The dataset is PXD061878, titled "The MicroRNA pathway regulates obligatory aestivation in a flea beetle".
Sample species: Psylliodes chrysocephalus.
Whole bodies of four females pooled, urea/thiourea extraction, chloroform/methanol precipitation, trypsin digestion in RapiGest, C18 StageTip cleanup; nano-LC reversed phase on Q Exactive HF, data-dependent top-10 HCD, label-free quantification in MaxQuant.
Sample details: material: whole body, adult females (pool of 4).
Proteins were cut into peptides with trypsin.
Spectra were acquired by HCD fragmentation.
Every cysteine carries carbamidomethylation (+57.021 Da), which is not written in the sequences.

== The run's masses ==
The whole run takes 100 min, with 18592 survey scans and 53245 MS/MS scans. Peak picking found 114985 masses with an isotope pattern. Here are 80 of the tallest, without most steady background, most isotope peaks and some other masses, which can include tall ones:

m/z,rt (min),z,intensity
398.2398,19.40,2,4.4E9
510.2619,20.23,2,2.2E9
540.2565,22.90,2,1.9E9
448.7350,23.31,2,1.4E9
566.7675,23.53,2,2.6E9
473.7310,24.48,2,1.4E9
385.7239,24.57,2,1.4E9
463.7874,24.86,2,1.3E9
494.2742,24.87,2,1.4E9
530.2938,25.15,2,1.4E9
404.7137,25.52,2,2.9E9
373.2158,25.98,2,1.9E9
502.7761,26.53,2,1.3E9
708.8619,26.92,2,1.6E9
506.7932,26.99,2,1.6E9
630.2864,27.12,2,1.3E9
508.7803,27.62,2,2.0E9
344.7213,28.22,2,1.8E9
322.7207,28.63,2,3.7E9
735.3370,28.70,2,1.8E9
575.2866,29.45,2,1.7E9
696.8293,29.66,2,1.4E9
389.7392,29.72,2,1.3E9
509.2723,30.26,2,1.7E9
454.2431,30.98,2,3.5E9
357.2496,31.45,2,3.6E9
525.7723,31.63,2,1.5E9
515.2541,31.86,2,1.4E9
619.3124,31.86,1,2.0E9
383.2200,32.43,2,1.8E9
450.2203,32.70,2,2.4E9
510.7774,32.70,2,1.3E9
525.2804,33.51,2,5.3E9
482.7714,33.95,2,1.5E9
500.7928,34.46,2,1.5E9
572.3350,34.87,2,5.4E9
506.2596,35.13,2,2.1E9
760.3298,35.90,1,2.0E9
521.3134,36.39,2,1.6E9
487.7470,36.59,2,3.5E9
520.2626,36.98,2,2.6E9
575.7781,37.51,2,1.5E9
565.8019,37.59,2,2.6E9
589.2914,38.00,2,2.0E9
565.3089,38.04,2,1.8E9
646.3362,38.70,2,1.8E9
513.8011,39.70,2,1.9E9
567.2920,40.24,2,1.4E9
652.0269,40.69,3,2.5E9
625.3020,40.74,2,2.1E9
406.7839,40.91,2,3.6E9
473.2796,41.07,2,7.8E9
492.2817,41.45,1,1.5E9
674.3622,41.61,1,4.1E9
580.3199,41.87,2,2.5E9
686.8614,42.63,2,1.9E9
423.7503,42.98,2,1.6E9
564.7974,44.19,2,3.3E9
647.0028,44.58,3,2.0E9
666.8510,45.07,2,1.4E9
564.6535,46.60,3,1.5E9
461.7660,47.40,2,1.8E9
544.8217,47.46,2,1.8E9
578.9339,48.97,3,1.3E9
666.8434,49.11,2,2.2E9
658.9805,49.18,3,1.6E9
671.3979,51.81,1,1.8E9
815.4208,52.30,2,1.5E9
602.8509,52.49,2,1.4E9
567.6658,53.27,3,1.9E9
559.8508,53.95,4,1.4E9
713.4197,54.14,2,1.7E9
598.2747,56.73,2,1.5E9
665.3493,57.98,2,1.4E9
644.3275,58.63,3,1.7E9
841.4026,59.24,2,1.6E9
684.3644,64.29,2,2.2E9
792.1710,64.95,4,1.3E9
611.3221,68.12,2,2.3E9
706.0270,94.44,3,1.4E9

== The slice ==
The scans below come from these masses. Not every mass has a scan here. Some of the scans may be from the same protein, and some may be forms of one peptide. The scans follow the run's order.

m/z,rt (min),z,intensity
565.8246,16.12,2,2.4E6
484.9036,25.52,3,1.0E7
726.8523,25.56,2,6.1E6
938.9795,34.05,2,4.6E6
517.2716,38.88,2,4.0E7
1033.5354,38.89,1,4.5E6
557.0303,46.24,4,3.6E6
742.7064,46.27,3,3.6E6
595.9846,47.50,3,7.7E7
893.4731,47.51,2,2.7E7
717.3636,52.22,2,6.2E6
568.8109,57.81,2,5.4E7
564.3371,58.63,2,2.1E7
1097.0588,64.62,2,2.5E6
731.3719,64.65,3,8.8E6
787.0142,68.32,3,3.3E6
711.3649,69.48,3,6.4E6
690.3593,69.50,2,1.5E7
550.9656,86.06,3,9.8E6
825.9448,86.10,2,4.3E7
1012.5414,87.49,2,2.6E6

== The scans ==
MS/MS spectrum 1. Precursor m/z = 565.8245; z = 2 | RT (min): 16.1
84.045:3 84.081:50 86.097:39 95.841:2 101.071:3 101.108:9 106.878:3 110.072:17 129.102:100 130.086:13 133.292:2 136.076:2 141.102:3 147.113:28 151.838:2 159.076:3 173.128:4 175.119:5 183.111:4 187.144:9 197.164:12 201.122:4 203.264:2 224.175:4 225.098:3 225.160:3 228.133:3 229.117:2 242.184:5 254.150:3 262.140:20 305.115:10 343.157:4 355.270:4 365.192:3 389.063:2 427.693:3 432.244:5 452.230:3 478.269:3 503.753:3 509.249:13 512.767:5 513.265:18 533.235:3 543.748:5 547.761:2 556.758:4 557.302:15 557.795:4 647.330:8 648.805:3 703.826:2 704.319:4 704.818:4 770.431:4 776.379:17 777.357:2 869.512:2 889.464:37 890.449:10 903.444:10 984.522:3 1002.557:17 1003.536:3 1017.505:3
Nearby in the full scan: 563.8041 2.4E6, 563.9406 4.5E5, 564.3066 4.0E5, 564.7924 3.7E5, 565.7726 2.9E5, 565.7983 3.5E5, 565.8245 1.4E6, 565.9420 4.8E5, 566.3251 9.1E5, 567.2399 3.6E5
Proposed sequence: KLIESQAVDK (prob. 99%)
Interpreted peaks: 147.113 (y1), 262.140 (y2), 432.244 (y4), 647.330 (y6), 776.379 (y7), 889.464 (y8), 1002.557 (y9), 242.184 (b2), 355.270 (b3), 770.431 (b7), 869.512 (b8), 984.522 (b9), 129.102 (y1-18), 130.086 (y1-17), 224.175 (b2-18), 225.160 (b2-17), 101.108 (a1), 557.302 (precursor-17^2), 84.045 (imm. E-18), 84.081 (imm. K-17), 86.097 (imm. L/I), 101.071 (imm. Q)

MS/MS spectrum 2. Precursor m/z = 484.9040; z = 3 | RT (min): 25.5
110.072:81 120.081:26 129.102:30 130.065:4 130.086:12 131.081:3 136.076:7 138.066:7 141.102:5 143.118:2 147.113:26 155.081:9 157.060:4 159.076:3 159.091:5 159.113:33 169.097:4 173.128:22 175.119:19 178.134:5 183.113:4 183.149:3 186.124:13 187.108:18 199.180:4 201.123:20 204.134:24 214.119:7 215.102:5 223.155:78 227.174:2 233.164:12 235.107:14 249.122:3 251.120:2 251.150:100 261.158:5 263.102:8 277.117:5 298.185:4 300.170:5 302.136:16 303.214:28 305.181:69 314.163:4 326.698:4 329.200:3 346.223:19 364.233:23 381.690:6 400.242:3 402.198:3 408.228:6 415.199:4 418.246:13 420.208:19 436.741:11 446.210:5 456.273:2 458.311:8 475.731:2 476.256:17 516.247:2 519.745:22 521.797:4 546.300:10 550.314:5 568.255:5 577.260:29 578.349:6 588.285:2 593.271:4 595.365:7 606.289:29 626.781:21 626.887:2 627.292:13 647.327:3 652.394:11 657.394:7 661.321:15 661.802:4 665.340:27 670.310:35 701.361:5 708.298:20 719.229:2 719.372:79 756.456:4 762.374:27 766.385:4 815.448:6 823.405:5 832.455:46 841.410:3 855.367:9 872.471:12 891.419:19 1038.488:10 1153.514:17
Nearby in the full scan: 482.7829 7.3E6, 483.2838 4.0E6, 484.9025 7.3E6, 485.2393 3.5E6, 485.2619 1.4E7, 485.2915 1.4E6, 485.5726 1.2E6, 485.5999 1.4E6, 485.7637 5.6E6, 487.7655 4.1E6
Proposed sequence: ISVDFETDQDKR (prob. 99%)
Interpreted peaks: 175.119 (y1), 303.214 (y2), 418.246 (y3), 546.300 (y4), 661.321 (y5), 762.374 (y6), 381.690 (y6^2), 891.419 (y7), 446.210 (y7^2), 1038.488 (y8), 519.745 (y8^2), 1153.514 (y9), 577.260 (y9^2), 670.310 (y11^2), 201.123 (b2), 568.255 (y9-18^2), 661.802 (y11-17^2), 183.113 (b2-18), 173.128 (a2), 302.136 (int(SVD)), 120.081 (imm. F)

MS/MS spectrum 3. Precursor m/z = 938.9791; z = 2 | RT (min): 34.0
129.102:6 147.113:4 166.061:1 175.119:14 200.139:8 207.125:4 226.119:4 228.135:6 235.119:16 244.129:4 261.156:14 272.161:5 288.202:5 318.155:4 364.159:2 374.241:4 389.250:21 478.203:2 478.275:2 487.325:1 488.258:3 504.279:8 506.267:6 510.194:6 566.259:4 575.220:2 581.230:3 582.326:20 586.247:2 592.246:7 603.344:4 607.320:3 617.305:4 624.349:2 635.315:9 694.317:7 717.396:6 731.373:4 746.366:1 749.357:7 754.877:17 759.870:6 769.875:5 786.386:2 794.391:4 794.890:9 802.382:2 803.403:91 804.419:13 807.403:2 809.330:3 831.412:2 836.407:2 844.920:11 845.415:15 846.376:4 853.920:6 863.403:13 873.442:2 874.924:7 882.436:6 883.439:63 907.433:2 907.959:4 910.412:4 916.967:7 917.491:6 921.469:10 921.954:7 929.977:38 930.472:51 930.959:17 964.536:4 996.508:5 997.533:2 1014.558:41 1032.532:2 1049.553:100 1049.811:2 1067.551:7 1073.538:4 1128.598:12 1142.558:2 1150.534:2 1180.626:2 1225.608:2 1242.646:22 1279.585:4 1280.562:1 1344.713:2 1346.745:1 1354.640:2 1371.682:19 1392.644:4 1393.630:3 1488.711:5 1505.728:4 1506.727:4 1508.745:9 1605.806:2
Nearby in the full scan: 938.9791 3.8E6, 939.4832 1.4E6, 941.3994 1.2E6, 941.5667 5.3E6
Proposed sequence: LGTPHENNPLSNVDTLR (prob. 99%)
Interpreted peaks: 175.119 (y1), 288.202 (y2), 389.250 (y3), 504.279 (y4), 603.344 (y5), 717.396 (y6), 804.419 (y7), 917.491 (y8), 1014.558 (y9), 1128.598 (y10), 1242.646 (y11), 1371.682 (y12), 1508.745 (y13), 754.877 (y13^2), 1605.806 (y14), 803.403 (y14^2), 853.920 (y15^2), 882.436 (y16^2), 272.161 (b3), 506.267 (b5), 635.315 (b6), 749.357 (b7), 863.403 (b8), 1073.538 (b10), 1488.711 (b14), 997.533 (y9-17), 1225.608 (y11-17), 1354.640 (y12-17), 746.366 (y13-17^2), 794.391 (y14-18^2), 794.890 (y14-17^2), 844.920 (y15-18^2), 845.415 (y15-17^2), 873.442 (y16-18^2), 488.258 (b5-18), 617.305 (b6-18), 846.376 (b8-17), 1142.558 (b11-18), 786.386 (b15-18^2), 478.275 (a5), 607.320 (a6), 929.977 (precursor-18^2), 930.472 (precursor-17^2), 207.125 (int(PH-28)), 235.119 (int(PH)), 364.159 (int(PHE)), 478.203 (int(PHEN)), 592.246 (int(PHENN))

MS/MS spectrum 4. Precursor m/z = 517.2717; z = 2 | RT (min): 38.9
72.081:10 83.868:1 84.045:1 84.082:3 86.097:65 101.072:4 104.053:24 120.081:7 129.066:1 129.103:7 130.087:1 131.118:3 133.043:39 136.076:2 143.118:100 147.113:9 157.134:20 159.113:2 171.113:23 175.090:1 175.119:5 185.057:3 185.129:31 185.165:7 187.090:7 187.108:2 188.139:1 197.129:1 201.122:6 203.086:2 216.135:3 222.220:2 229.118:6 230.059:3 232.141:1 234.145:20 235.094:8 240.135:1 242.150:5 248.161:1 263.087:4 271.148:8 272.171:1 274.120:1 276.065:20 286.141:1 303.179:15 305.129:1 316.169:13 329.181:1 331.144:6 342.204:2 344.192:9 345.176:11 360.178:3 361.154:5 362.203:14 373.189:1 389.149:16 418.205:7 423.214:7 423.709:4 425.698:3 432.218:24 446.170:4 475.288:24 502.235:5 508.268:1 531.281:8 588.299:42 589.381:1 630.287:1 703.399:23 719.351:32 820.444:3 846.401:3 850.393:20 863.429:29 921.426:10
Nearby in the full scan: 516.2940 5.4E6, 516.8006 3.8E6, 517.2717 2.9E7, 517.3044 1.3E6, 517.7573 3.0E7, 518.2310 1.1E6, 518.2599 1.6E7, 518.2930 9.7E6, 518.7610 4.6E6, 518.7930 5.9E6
Proposed sequence: GLCDILQSK (prob. 99%)
Interpreted peaks: 147.113 (y1), 234.145 (y2), 362.203 (y3), 475.288 (y4), 703.399 (y6), 863.429 (y7), 432.218 (y7^2), 171.113 (b2), 331.144 (b3), 446.170 (b4), 129.103 (y1-18), 130.087 (y1-17), 216.135 (y2-18), 344.192 (y3-18), 345.176 (y3-17), 846.401 (y7-17), 423.214 (y7-18^2), 423.709 (y7-17^2), 143.118 (a2), 508.268 (precursor-18^2), 201.122 (int(DI-28)), 229.118 (int(DI)), 242.150 (int(LQ)), 274.120 (int(LC)), 276.065 (int(CD)), 329.181 (int(LQS)), 342.204 (int(DIL)), 389.149 (int(LCD)), 502.235 (int(LCDI)), 84.045 (imm. Q-17), 84.082 (imm. K-17), 86.097 (imm. L/I), 101.072 (imm. Q), 133.043 (imm. C(cam))

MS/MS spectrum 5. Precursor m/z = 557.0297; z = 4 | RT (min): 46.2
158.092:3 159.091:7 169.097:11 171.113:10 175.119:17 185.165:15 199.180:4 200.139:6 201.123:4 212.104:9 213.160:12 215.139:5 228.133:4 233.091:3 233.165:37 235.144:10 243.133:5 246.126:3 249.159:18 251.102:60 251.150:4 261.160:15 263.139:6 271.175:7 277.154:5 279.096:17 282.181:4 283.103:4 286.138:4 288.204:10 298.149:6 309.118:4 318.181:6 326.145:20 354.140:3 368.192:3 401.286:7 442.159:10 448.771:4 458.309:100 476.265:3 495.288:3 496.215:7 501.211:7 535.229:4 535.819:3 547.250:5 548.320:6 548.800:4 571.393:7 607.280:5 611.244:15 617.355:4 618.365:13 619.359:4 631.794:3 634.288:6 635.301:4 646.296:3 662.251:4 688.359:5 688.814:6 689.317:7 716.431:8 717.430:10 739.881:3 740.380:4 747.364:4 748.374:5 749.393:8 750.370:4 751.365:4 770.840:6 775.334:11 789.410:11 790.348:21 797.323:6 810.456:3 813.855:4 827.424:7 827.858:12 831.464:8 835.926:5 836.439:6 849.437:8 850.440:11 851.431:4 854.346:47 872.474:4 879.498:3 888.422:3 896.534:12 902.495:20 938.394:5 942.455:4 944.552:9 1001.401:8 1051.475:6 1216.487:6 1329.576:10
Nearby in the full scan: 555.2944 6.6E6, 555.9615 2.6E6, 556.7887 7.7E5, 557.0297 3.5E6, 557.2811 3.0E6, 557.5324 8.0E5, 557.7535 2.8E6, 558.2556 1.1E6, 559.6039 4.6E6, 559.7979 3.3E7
Proposed sequence: DYYIEEEHHIPNNIGLIR (prob. 99%)
Interpreted peaks: 175.119 (y1), 288.204 (y2), 401.286 (y3), 458.309 (y4), 571.393 (y5), 896.534 (y8), 448.771 (y8^2), 835.926 (y14^2), 279.096 (b2), 442.159 (b3), 1216.487 (b9), 1329.576 (b10), 770.840 (b12^2), 827.858 (b13^2), 158.092 (y1-17), 271.175 (y2-17), 879.498 (y8-17), 827.424 (y14-17^2), 251.102 (a2), 326.145 (int(PNN))

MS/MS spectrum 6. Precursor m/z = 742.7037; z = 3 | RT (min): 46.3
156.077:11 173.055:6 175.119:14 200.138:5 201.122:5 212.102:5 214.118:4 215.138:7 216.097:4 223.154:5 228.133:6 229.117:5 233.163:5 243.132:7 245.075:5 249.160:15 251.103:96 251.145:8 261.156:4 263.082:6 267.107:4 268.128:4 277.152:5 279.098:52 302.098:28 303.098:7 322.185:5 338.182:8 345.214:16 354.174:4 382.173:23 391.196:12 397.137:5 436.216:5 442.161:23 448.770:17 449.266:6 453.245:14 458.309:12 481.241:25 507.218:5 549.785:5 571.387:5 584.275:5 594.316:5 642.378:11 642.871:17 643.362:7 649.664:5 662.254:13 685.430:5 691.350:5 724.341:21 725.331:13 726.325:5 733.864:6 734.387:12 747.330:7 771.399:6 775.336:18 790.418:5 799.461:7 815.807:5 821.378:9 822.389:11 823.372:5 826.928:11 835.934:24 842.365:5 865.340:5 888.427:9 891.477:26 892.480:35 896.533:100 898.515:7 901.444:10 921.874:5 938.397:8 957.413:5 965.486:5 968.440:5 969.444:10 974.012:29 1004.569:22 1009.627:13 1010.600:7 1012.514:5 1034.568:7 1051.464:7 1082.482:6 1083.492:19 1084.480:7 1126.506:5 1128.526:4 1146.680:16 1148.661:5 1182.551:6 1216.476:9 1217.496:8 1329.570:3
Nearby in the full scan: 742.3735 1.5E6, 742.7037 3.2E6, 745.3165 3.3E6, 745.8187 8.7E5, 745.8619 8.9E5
Proposed sequence: DYYIEEEHHIPNNIGLIR at M+1 (prob. 99%)
Interpreted peaks: 175.119 (y1), 458.309 (y4), 571.387 (y5), 685.430 (y6), 896.533 (y8), 448.770 (y8^2), 1009.627 (y9), 1146.680 (y10), 642.378 (y11^2), 771.399 (y13^2), 835.934 (y14^2), 892.480 (y15^2), 974.012 (y16^2), 279.098 (b2), 442.161 (b3), 1216.476 (b9), 1329.570 (b10), 969.444 (b16^2), 826.928 (y14-18^2), 965.486 (y16-17^2), 251.103 (a2), 200.138 (int(NI-28)), 212.102 (int(PN)), 215.138 (int(IE-28)), 228.133 (int(NI)), 243.132 (int(IE)), 267.107 (int(EH))

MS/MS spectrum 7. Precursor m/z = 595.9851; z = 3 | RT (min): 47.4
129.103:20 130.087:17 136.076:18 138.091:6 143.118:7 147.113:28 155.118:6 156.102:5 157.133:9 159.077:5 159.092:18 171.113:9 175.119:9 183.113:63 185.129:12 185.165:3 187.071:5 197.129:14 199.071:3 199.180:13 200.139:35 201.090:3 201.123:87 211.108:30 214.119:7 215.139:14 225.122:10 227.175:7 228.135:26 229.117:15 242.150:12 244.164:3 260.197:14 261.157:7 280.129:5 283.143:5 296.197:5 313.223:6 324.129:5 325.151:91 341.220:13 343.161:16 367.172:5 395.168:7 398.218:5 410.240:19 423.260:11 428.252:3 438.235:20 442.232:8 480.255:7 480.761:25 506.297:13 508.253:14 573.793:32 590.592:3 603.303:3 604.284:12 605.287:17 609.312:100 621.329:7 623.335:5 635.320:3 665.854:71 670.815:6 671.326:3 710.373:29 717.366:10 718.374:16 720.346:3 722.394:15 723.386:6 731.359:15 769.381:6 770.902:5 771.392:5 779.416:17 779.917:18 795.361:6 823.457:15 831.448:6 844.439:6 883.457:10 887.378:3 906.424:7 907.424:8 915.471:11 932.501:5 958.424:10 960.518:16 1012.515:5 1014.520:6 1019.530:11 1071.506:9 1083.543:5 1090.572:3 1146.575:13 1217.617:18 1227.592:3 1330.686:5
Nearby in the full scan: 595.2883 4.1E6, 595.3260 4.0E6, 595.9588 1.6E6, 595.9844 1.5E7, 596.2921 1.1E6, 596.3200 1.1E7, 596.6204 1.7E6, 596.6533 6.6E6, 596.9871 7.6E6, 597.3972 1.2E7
Proposed sequence: IAGVMGATAVALGAYGAHR (prob. 90%)
Interpreted peaks: 175.119 (y1), 603.303 (y5), 731.359 (y7), 844.439 (y8), 915.471 (y9), 185.129 (b2), 242.150 (b3), 341.220 (b4), 157.133 (a2), 313.223 (a4), 136.076 (imm. Y)

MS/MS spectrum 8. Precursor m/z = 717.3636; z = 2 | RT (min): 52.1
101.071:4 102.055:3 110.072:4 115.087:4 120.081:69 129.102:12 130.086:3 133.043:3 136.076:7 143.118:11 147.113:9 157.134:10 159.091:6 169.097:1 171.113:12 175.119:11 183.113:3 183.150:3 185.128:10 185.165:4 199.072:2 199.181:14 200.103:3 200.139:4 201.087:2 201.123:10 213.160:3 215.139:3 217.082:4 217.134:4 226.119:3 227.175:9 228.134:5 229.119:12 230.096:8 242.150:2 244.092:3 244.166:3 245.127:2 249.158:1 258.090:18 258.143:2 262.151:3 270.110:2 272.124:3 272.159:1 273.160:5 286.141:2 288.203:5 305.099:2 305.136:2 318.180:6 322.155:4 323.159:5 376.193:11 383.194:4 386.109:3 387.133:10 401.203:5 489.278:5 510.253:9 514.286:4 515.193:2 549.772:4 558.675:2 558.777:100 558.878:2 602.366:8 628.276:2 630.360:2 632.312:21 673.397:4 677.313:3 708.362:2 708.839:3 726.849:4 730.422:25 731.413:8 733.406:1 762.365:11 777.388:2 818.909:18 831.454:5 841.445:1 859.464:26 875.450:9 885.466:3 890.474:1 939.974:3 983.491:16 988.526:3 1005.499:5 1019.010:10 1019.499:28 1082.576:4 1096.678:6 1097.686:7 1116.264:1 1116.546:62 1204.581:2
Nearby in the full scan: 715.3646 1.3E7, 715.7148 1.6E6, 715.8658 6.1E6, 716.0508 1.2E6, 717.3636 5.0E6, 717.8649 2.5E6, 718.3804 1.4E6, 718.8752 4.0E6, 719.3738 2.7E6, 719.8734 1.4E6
Proposed sequence: GLFPCEGALINSR (prob. 99%)
Interpreted peaks: 175.119 (y1), 262.151 (y2), 376.193 (y3), 489.278 (y4), 602.366 (y5), 673.397 (y6), 730.422 (y7), 859.464 (y8), 1019.499 (y9), 510.253 (y9^2), 1116.546 (y10), 558.777 (y10^2), 632.312 (y11^2), 171.113 (b2), 318.180 (b3), 245.127 (y2-17), 841.445 (y8-18), 549.772 (y10-18^2), 143.118 (a2), 708.362 (precursor-18^2), 157.134 (int(AL-28)), 185.128 (int(AL)), 199.181 (int(LI-28)), 200.139 (int(IN-28)), 227.175 (int(LI)), 228.134 (int(IN)), 230.096 (int(PC-28)), 242.150 (int(GAL)), 258.090 (int(PC)), 387.133 (int(PCE)), 515.193 (int(PCEGA)), 628.276 (int(PCEGAL)), 102.055 (imm. E), 120.081 (imm. F), 133.043 (imm. C(cam))

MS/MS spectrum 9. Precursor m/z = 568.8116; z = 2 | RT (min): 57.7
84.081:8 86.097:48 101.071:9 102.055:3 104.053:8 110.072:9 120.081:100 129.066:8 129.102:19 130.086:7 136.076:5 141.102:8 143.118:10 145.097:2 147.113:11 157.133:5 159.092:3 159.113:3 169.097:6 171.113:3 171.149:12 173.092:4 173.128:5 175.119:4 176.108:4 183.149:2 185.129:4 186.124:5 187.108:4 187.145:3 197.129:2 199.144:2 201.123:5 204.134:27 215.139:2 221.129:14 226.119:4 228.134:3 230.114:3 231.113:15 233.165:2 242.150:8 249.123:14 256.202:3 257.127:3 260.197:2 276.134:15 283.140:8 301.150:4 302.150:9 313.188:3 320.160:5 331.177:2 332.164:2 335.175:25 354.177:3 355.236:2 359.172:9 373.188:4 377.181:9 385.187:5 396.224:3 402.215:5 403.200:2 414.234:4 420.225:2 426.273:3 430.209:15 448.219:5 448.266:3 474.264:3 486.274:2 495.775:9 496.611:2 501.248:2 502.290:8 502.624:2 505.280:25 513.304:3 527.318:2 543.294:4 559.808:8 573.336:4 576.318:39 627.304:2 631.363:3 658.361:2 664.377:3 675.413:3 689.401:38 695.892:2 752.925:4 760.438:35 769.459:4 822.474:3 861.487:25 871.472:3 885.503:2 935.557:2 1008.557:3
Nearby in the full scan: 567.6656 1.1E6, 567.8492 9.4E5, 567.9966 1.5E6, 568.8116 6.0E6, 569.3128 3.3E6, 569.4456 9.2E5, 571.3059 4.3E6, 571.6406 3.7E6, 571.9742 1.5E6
Proposed sequence: GAFTAIAGLMGK (prob. 99%)
Interpreted peaks: 147.113 (y1), 204.134 (y2), 335.175 (y3), 505.280 (y5), 576.318 (y6), 689.401 (y7), 760.438 (y8), 861.487 (y9), 1008.557 (y10), 129.066 (b2), 276.134 (b3), 377.181 (b4), 448.219 (b5), 129.102 (y1-18), 130.086 (y1-17), 186.124 (y2-18), 187.108 (y2-17), 495.775 (y10-18^2), 359.172 (b4-18), 430.209 (b5-18), 543.294 (b6-18), 101.071 (a2), 420.225 (a5), 559.808 (precursor-18^2), 143.118 (int(GL-28)), 145.097 (int(TA-28)), 157.133 (int(AI-28)), 171.113 (int(GL)), 173.092 (int(TA)), 185.129 (int(AI)), 221.129 (int(FT-28)), 231.113 (int(FT-18)), 242.150 (int(IAG)), 249.123 (int(FT)), 302.150 (int(AFT-18)), 313.188 (int(AIAG)), 320.160 (int(AFT)), 355.236 (int(IAGL)), 373.188 (int(AGLM)), 84.081 (imm. K-17), 86.097 (imm. L/I), 104.053 (imm. M), 120.081 (imm. F)

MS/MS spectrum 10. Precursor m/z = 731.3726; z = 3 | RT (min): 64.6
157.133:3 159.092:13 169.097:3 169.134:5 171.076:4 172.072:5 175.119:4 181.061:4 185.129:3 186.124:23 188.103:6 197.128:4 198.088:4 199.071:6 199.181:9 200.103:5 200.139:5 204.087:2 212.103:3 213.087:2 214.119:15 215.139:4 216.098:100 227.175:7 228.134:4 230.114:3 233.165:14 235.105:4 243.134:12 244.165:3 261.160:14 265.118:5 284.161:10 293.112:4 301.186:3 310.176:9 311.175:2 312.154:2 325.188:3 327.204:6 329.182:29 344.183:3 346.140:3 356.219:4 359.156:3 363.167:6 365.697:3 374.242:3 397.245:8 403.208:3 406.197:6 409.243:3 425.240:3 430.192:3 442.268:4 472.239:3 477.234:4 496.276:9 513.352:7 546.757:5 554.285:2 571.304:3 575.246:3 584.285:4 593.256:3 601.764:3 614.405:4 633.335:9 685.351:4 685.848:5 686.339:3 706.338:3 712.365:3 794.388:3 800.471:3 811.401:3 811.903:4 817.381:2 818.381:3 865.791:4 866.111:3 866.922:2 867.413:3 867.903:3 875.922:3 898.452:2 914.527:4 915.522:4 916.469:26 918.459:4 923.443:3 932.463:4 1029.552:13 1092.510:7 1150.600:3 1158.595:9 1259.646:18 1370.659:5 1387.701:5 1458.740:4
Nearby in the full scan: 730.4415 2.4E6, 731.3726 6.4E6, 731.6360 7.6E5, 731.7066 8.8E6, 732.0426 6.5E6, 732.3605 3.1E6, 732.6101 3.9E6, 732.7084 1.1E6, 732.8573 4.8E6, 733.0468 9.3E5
Proposed sequence: TNILEYAQTEIWPHSVYK (prob. 99%)
Interpreted peaks: 310.176 (y2), 409.243 (y3), 496.276 (y4), 633.335 (y5), 365.697 (y6^2), 916.469 (y7), 1029.552 (y8), 1158.595 (y9), 1259.646 (y10), 1387.701 (y11), 1458.740 (y12), 811.401 (y13^2), 875.922 (y14^2), 932.463 (y15^2), 216.098 (b2), 329.182 (b3), 442.268 (b4), 571.304 (b5), 898.452 (y7-18), 685.351 (y11-18^2), 685.848 (y11-17^2), 866.922 (y14-18^2), 867.413 (y14-17^2), 198.088 (b2-18), 199.071 (b2-17), 311.175 (b3-18), 312.154 (b3-17), 425.240 (b4-17), 554.285 (b5-17), 188.103 (a2), 301.186 (a3), 199.181 (int(IL-28)), 200.103 (int(AQ)), 200.139 (int(NI-28)), 212.103 (int(QT-18)), 215.139 (int(LE-28)), 227.175 (int(IL)), 228.134 (int(NI)), 230.114 (int(QT)), 243.134 (int(LE)), 265.118 (int(EY-28)), 293.112 (int(EY)), 344.183 (int(TEI)), 356.219 (int(ILE)), 359.156 (int(QTE)), 363.167 (int(YAQ)), 406.197 (int(LEY)), 430.192 (int(AQTE)), 472.239 (int(QTEI)), 477.234 (int(LEYA)), 584.285 (int(PHSVY)), 159.092 (imm. W), 811.903 (y13^2 M+1)

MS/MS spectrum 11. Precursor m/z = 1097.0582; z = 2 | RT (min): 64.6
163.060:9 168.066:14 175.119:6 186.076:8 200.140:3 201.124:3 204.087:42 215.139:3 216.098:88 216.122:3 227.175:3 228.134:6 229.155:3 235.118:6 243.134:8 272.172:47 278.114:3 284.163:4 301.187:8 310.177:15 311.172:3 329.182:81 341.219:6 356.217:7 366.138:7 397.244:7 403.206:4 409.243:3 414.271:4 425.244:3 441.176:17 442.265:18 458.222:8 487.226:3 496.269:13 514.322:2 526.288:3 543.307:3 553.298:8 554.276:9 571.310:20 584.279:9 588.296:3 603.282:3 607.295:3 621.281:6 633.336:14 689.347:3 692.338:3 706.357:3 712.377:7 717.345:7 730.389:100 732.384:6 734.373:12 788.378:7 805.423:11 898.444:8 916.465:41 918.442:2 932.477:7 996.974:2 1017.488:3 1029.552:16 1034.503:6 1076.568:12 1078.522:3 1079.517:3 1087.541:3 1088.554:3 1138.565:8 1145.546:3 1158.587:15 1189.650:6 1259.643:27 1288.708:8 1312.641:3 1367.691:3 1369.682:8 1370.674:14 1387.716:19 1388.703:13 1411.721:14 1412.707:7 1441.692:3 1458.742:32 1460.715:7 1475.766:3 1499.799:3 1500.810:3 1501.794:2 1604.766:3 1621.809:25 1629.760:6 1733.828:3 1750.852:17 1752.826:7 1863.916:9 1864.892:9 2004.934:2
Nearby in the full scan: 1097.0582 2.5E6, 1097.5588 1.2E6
Proposed sequence: TNILEYAQTEIWPHSVYK at M+1 (prob. 99%)
Interpreted peaks: 310.177 (y2), 409.243 (y3), 496.269 (y4), 633.336 (y5), 730.389 (y6), 916.465 (y7), 1029.552 (y8), 1158.587 (y9), 1259.643 (y10), 1387.716 (y11), 1458.742 (y12), 1621.809 (y13), 1750.852 (y14), 1863.916 (y15), 932.477 (y15^2), 216.098 (b2), 329.182 (b3), 442.265 (b4), 571.310 (b5), 734.373 (b6), 805.423 (b7), 1034.503 (b9), 712.377 (y6-18), 898.444 (y7-18), 1369.682 (y11-18), 1370.674 (y11-17), 1441.692 (y12-17), 1604.766 (y13-17), 1733.828 (y14-17), 311.172 (b3-18), 425.244 (b4-17), 553.298 (b5-18), 554.276 (b5-17), 717.345 (b6-17), 788.378 (b7-17), 1017.488 (b9-17), 1145.546 (b10-18), 1864.892 (b16-18), 301.187 (a3), 414.271 (a4), 1087.541 (precursor-18^2), 200.140 (int(NI-28)), 215.139 (int(LE-28)), 227.175 (int(IL)), 228.134 (int(NI)), 235.118 (int(PH)), 243.134 (int(LE)), 341.219 (int(NIL)), 356.217 (int(ILE)), 584.279 (int(PHSVY))

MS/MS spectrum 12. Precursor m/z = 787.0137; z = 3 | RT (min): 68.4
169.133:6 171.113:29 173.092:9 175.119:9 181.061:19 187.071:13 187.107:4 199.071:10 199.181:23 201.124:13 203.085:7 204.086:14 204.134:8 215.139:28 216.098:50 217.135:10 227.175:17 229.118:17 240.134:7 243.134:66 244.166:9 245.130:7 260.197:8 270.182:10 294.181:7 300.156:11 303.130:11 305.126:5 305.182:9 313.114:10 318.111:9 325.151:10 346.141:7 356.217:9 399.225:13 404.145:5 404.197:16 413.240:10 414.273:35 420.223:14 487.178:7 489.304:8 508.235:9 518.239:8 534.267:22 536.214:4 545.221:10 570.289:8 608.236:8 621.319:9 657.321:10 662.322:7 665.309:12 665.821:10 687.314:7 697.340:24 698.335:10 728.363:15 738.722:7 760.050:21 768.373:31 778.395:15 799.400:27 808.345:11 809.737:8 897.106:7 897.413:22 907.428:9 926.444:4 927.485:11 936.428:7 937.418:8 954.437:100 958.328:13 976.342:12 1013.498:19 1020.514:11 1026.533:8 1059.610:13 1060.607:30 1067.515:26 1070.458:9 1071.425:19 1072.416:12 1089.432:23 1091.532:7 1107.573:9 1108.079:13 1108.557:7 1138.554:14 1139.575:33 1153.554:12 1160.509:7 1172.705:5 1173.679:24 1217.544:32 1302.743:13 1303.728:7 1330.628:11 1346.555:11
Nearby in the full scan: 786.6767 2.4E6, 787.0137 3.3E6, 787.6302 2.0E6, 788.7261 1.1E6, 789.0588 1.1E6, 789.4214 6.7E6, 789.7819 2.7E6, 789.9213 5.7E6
Proposed sequence: TADDAANDDSLMAIGEAYNCLK at M+1 (prob. 99%)
Interpreted peaks: 260.197 (y2), 420.223 (y3), 534.267 (y4), 697.340 (y5), 768.373 (y6), 897.413 (y7), 954.437 (y8), 1067.515 (y9), 1138.554 (y10), 173.092 (b2), 545.221 (b6), 976.342 (b10), 1089.432 (b11), 936.428 (y8-18), 937.418 (y8-17), 958.328 (b10-18), 1071.425 (b11-18), 1072.416 (b11-17), 300.156 (int(IGE))

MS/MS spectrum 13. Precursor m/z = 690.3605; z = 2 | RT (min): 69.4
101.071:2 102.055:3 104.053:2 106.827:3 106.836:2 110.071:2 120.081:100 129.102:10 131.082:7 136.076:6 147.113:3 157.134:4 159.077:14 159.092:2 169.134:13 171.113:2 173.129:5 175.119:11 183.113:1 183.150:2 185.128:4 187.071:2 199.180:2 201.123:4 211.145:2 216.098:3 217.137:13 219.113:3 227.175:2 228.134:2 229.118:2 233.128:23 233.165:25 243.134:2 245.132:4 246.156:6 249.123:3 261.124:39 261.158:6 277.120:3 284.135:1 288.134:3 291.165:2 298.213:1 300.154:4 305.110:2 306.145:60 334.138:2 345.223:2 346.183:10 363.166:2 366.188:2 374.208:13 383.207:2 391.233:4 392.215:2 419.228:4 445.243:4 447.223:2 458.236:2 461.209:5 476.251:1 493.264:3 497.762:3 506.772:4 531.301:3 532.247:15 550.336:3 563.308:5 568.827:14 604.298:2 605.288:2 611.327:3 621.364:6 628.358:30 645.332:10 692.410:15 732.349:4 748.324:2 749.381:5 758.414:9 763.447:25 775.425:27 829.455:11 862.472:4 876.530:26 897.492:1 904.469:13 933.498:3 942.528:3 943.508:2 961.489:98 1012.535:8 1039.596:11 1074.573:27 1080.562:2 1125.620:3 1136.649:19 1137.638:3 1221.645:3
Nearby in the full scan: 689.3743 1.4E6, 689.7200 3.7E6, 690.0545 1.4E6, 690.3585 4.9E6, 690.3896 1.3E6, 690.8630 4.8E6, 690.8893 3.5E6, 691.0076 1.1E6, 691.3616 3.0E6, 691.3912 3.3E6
Proposed sequence: SAFIGEFPWVAR (prob. 99%)
Interpreted peaks: 175.119 (y1), 246.156 (y2), 345.223 (y3), 531.301 (y4), 628.358 (y5), 775.425 (y6), 904.469 (y7), 961.489 (y8), 1074.573 (y9), 1221.645 (y10), 611.327 (y10^2), 159.077 (b2), 306.145 (b3), 419.228 (b4), 476.251 (b5), 605.288 (b6), 288.134 (b3-18), 458.236 (b5-18), 131.082 (a2), 391.233 (a4), 171.113 (int(IG)), 187.071 (int(GE)), 219.113 (int(AF)), 233.165 (int(FI-28)), 249.123 (int(EF-28)), 261.158 (int(FI)), 277.120 (int(EF)), 300.154 (int(IGE)), 334.138 (int(GEF)), 383.207 (int(PWV)), 447.223 (int(FIGE)), 102.055 (imm. E), 120.081 (imm. F), 159.092 (imm. W)
Probably co-isolated: VTTMDAELEFAIQQTTSGK/3 at m/z 690.68, with 147.113 (y1), 201.123 (b2), 291.165 (y3), 392.215 (y4), 493.264 (y5), 748.324 (b7), 749.381 (y7), 933.498 (y9), 1080.562 (y10)

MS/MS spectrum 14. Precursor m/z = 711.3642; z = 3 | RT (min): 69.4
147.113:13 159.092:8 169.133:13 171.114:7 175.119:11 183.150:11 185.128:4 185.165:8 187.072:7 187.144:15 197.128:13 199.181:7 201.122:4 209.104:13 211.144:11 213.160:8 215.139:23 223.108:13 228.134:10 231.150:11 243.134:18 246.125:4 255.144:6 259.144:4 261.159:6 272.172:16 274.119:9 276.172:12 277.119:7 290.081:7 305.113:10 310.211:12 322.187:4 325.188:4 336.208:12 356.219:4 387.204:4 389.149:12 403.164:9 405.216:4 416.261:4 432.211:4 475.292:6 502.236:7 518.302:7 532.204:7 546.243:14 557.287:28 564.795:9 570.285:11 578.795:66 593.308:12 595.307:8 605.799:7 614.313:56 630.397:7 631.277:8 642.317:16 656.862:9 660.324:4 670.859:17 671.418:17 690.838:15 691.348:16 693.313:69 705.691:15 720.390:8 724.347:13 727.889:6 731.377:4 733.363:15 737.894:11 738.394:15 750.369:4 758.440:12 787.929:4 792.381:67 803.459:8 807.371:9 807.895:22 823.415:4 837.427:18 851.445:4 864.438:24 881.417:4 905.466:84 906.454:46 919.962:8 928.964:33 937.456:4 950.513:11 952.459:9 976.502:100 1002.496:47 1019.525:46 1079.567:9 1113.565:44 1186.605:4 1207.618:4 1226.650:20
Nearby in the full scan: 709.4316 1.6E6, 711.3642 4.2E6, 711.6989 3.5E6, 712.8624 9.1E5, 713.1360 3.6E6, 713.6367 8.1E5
Proposed sequence: KFEICEVLHALVFNCPR (prob. 99%)
Interpreted peaks: 175.119 (y1), 272.172 (y2), 546.243 (y4), 693.313 (y5), 792.381 (y6), 905.466 (y7), 976.502 (y8), 1113.565 (y9), 557.287 (y9^2), 1226.650 (y10), 727.889 (y12^2), 807.895 (y13^2), 864.438 (y14^2), 928.964 (y15^2), 1002.496 (y16^2), 276.172 (b2), 405.216 (b3), 518.302 (b4), 807.371 (b6), 906.454 (b7), 1019.525 (b8), 578.795 (b9^2), 614.313 (b10^2), 670.859 (b11^2), 720.390 (b12^2), 255.144 (y2-17), 919.962 (y15-18^2), 259.144 (b2-17), 387.204 (b3-18), 660.324 (b5-18), 570.285 (b9-17^2), 605.799 (b10-17^2), 705.691 (precursor-17^3), 185.128 (int(AL)), 185.165 (int(VL-28)), 209.104 (int(HA)), 213.160 (int(VL)), 215.139 (int(EI-28)), 243.134 (int(EI)), 277.119 (int(FE)), 290.081 (int(CE)), 322.187 (int(LHA)), 389.149 (int(CEV)), 403.164 (int(EIC)), 502.236 (int(ICEV)), 532.204 (int(EICE))

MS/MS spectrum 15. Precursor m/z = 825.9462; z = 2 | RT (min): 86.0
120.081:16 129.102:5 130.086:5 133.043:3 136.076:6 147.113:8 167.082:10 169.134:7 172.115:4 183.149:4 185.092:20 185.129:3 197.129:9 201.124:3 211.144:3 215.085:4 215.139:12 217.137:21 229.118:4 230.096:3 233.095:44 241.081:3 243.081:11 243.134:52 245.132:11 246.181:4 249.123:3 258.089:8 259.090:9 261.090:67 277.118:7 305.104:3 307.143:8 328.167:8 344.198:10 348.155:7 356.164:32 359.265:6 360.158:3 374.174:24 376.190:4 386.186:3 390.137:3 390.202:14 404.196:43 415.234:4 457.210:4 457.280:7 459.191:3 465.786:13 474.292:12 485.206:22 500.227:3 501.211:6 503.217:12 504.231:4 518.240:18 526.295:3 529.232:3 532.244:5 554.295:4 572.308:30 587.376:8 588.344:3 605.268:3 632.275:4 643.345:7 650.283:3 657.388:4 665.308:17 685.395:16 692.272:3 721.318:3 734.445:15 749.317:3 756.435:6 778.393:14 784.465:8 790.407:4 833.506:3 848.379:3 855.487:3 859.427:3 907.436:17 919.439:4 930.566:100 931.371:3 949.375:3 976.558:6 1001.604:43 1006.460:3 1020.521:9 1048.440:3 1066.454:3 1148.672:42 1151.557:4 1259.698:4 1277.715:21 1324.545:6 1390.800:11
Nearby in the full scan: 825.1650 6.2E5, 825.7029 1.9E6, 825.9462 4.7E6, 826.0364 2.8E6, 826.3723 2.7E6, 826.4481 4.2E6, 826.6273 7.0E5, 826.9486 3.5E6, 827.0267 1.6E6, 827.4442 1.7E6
Proposed sequence: EMLEFAPVFLDIVK (prob. 99%)
Interpreted peaks: 147.113 (y1), 246.181 (y2), 359.265 (y3), 474.292 (y4), 587.376 (y5), 734.445 (y6), 833.506 (y7), 930.566 (y8), 465.786 (y8^2), 1001.604 (y9), 1148.672 (y10), 1277.715 (y11), 1390.800 (y12), 261.090 (b2), 374.174 (b3), 503.217 (b4), 650.283 (b5), 721.318 (b6), 129.102 (y1-18), 130.086 (y1-17), 1259.698 (y11-18), 243.081 (b2-18), 356.164 (b3-18), 485.206 (b4-18), 632.275 (b5-18), 233.095 (a2), 169.134 (int(PV-28)), 197.129 (int(PV)), 201.124 (int(LD-28)), 215.139 (int(LE-28)), 217.137 (int(ML-28)), 229.118 (int(LD)), 243.134 (int(LE)), 245.132 (int(ML)), 249.123 (int(EF-28)), 277.118 (int(EF)), 344.198 (int(PVF)), 348.155 (int(EFA)), 390.202 (int(LEF)), 415.234 (int(FAPV)), 457.280 (int(PVFL)), 572.308 (int(PVFLD)), 685.395 (int(PVFLDI)), 120.081 (imm. F)

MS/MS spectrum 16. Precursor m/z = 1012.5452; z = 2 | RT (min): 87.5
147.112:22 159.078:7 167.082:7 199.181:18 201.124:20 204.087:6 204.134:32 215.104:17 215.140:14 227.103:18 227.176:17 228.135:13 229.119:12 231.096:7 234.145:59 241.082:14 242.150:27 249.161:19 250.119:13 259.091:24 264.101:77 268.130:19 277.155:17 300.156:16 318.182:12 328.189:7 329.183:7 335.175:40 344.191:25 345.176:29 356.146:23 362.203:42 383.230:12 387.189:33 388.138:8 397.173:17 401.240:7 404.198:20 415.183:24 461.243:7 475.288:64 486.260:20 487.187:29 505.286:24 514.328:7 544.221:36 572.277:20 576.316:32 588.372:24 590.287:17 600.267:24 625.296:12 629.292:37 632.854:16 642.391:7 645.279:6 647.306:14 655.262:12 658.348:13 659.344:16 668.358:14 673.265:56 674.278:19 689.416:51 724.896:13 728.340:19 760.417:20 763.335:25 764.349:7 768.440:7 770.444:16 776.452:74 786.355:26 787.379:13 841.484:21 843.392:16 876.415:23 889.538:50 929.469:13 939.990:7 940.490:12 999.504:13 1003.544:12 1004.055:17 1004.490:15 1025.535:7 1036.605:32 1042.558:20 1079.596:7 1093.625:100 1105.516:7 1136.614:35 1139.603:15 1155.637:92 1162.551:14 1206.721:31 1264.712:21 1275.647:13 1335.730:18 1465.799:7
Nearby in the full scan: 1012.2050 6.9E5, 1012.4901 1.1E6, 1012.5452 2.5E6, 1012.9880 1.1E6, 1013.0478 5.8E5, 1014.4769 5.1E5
Against scan 9, the neutral mass is about 887.47 Da heavier. Shared peaks include scan 9's y1, y2, y3, y5 and y6.
Proposed sequence: [Gln->pyro-Glu]-QTLYTGLKGAFTAIAGLMGK (prob. 99%)
Interpreted peaks: 147.112 (y1), 204.134 (y2), 335.175 (y3), 505.286 (y5), 576.316 (y6), 1079.596 (y11), 1136.614 (y12), 1264.712 (y13), 632.854 (y13^2), 768.440 (y16^2), 590.287 (b5), 647.306 (b6), 668.358 (b13^2), 724.896 (b14^2), 760.417 (b15^2), 572.277 (b5-18), 629.292 (b6-18), 999.504 (b10-17), 659.344 (b13-18^2), 1003.544 (precursor-18^2)

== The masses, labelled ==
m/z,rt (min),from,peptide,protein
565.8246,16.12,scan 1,KLIESQAVDK,Neurochondrin-like protein (A0A9P0GHT7)
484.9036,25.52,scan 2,ISVDFETDQDKR,Neurochondrin-like protein (A0A9P0GHT7)
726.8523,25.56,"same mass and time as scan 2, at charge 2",ISVDFETDQDKR,Neurochondrin-like protein (A0A9P0GHT7)
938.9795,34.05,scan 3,LGTPHENNPLSNVDTLR,Neurochondrin-like protein (A0A9P0GHT7)
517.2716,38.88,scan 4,GLCDILQSK,Neurochondrin-like protein (A0A9P0GHT7)
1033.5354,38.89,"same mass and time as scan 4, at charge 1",GLCDILQSK,Neurochondrin-like protein (A0A9P0GHT7)
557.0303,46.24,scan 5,DYYIEEEHHIPNNIGLIR,Peptidase S1 domain-containing protein (A0A9P0GAG3)
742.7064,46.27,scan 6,DYYIEEEHHIPNNIGLIR at M+1,Peptidase S1 domain-containing protein (A0A9P0GAG3)
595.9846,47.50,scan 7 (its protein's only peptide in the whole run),IAGVMGATAVALGAYGAHR,Transmembrane protein 256 homolog (A0A9P0CHF2) (rests on one peptide)
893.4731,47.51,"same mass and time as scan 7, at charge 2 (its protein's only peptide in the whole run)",IAGVMGATAVALGAYGAHR,Transmembrane protein 256 homolog (A0A9P0CHF2) (rests on one peptide)
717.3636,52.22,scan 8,GLFPCEGALINSR,Peptidase S1 domain-containing protein (A0A9P0GAG3)
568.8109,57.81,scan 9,GAFTAIAGLMGK,Neurochondrin-like protein (A0A9P0GHT7)
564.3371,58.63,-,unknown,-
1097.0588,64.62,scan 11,TNILEYAQTEIWPHSVYK at M+1,Neurochondrin-like protein (A0A9P0GHT7)
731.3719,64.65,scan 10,TNILEYAQTEIWPHSVYK,Neurochondrin-like protein (A0A9P0GHT7)
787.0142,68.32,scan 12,TADDAANDDSLMAIGEAYNCLK at M+1,Neurochondrin-like protein (A0A9P0GHT7)
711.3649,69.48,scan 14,KFEICEVLHALVFNCPR,Neurochondrin-like protein (A0A9P0GHT7)
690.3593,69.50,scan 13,SAFIGEFPWVAR,Peptidase S1 domain-containing protein (A0A9P0GAG3)
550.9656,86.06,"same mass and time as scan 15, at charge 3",EMLEFAPVFLDIVK,Neurochondrin-like protein (A0A9P0GHT7)
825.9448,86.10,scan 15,EMLEFAPVFLDIVK,Neurochondrin-like protein (A0A9P0GHT7)
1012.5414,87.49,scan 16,[Gln->pyro-Glu]-QTLYTGLKGAFTAIAGLMGK,Neurochondrin-like protein (A0A9P0GHT7)

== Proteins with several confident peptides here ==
- Scans 1, 2, 3, 4, 9, 10, 11, 12, 14, 15 and 16: 10 peptides of Neurochondrin-like protein (PSYICH_LOCUS10951, A0A9P0GHT7). These scans cover residues 97-132, 143-152, 197-252, 345-364 and 429-445 of its 730 residues.
- Scans 5, 6, 8 and 13: 3 peptides of Peptidase S1 domain-containing protein (PSYICH_LOCUS7612, A0A9P0GAG3). These scans cover residues 64-75, 83-95 and 146-163 of its 302 residues.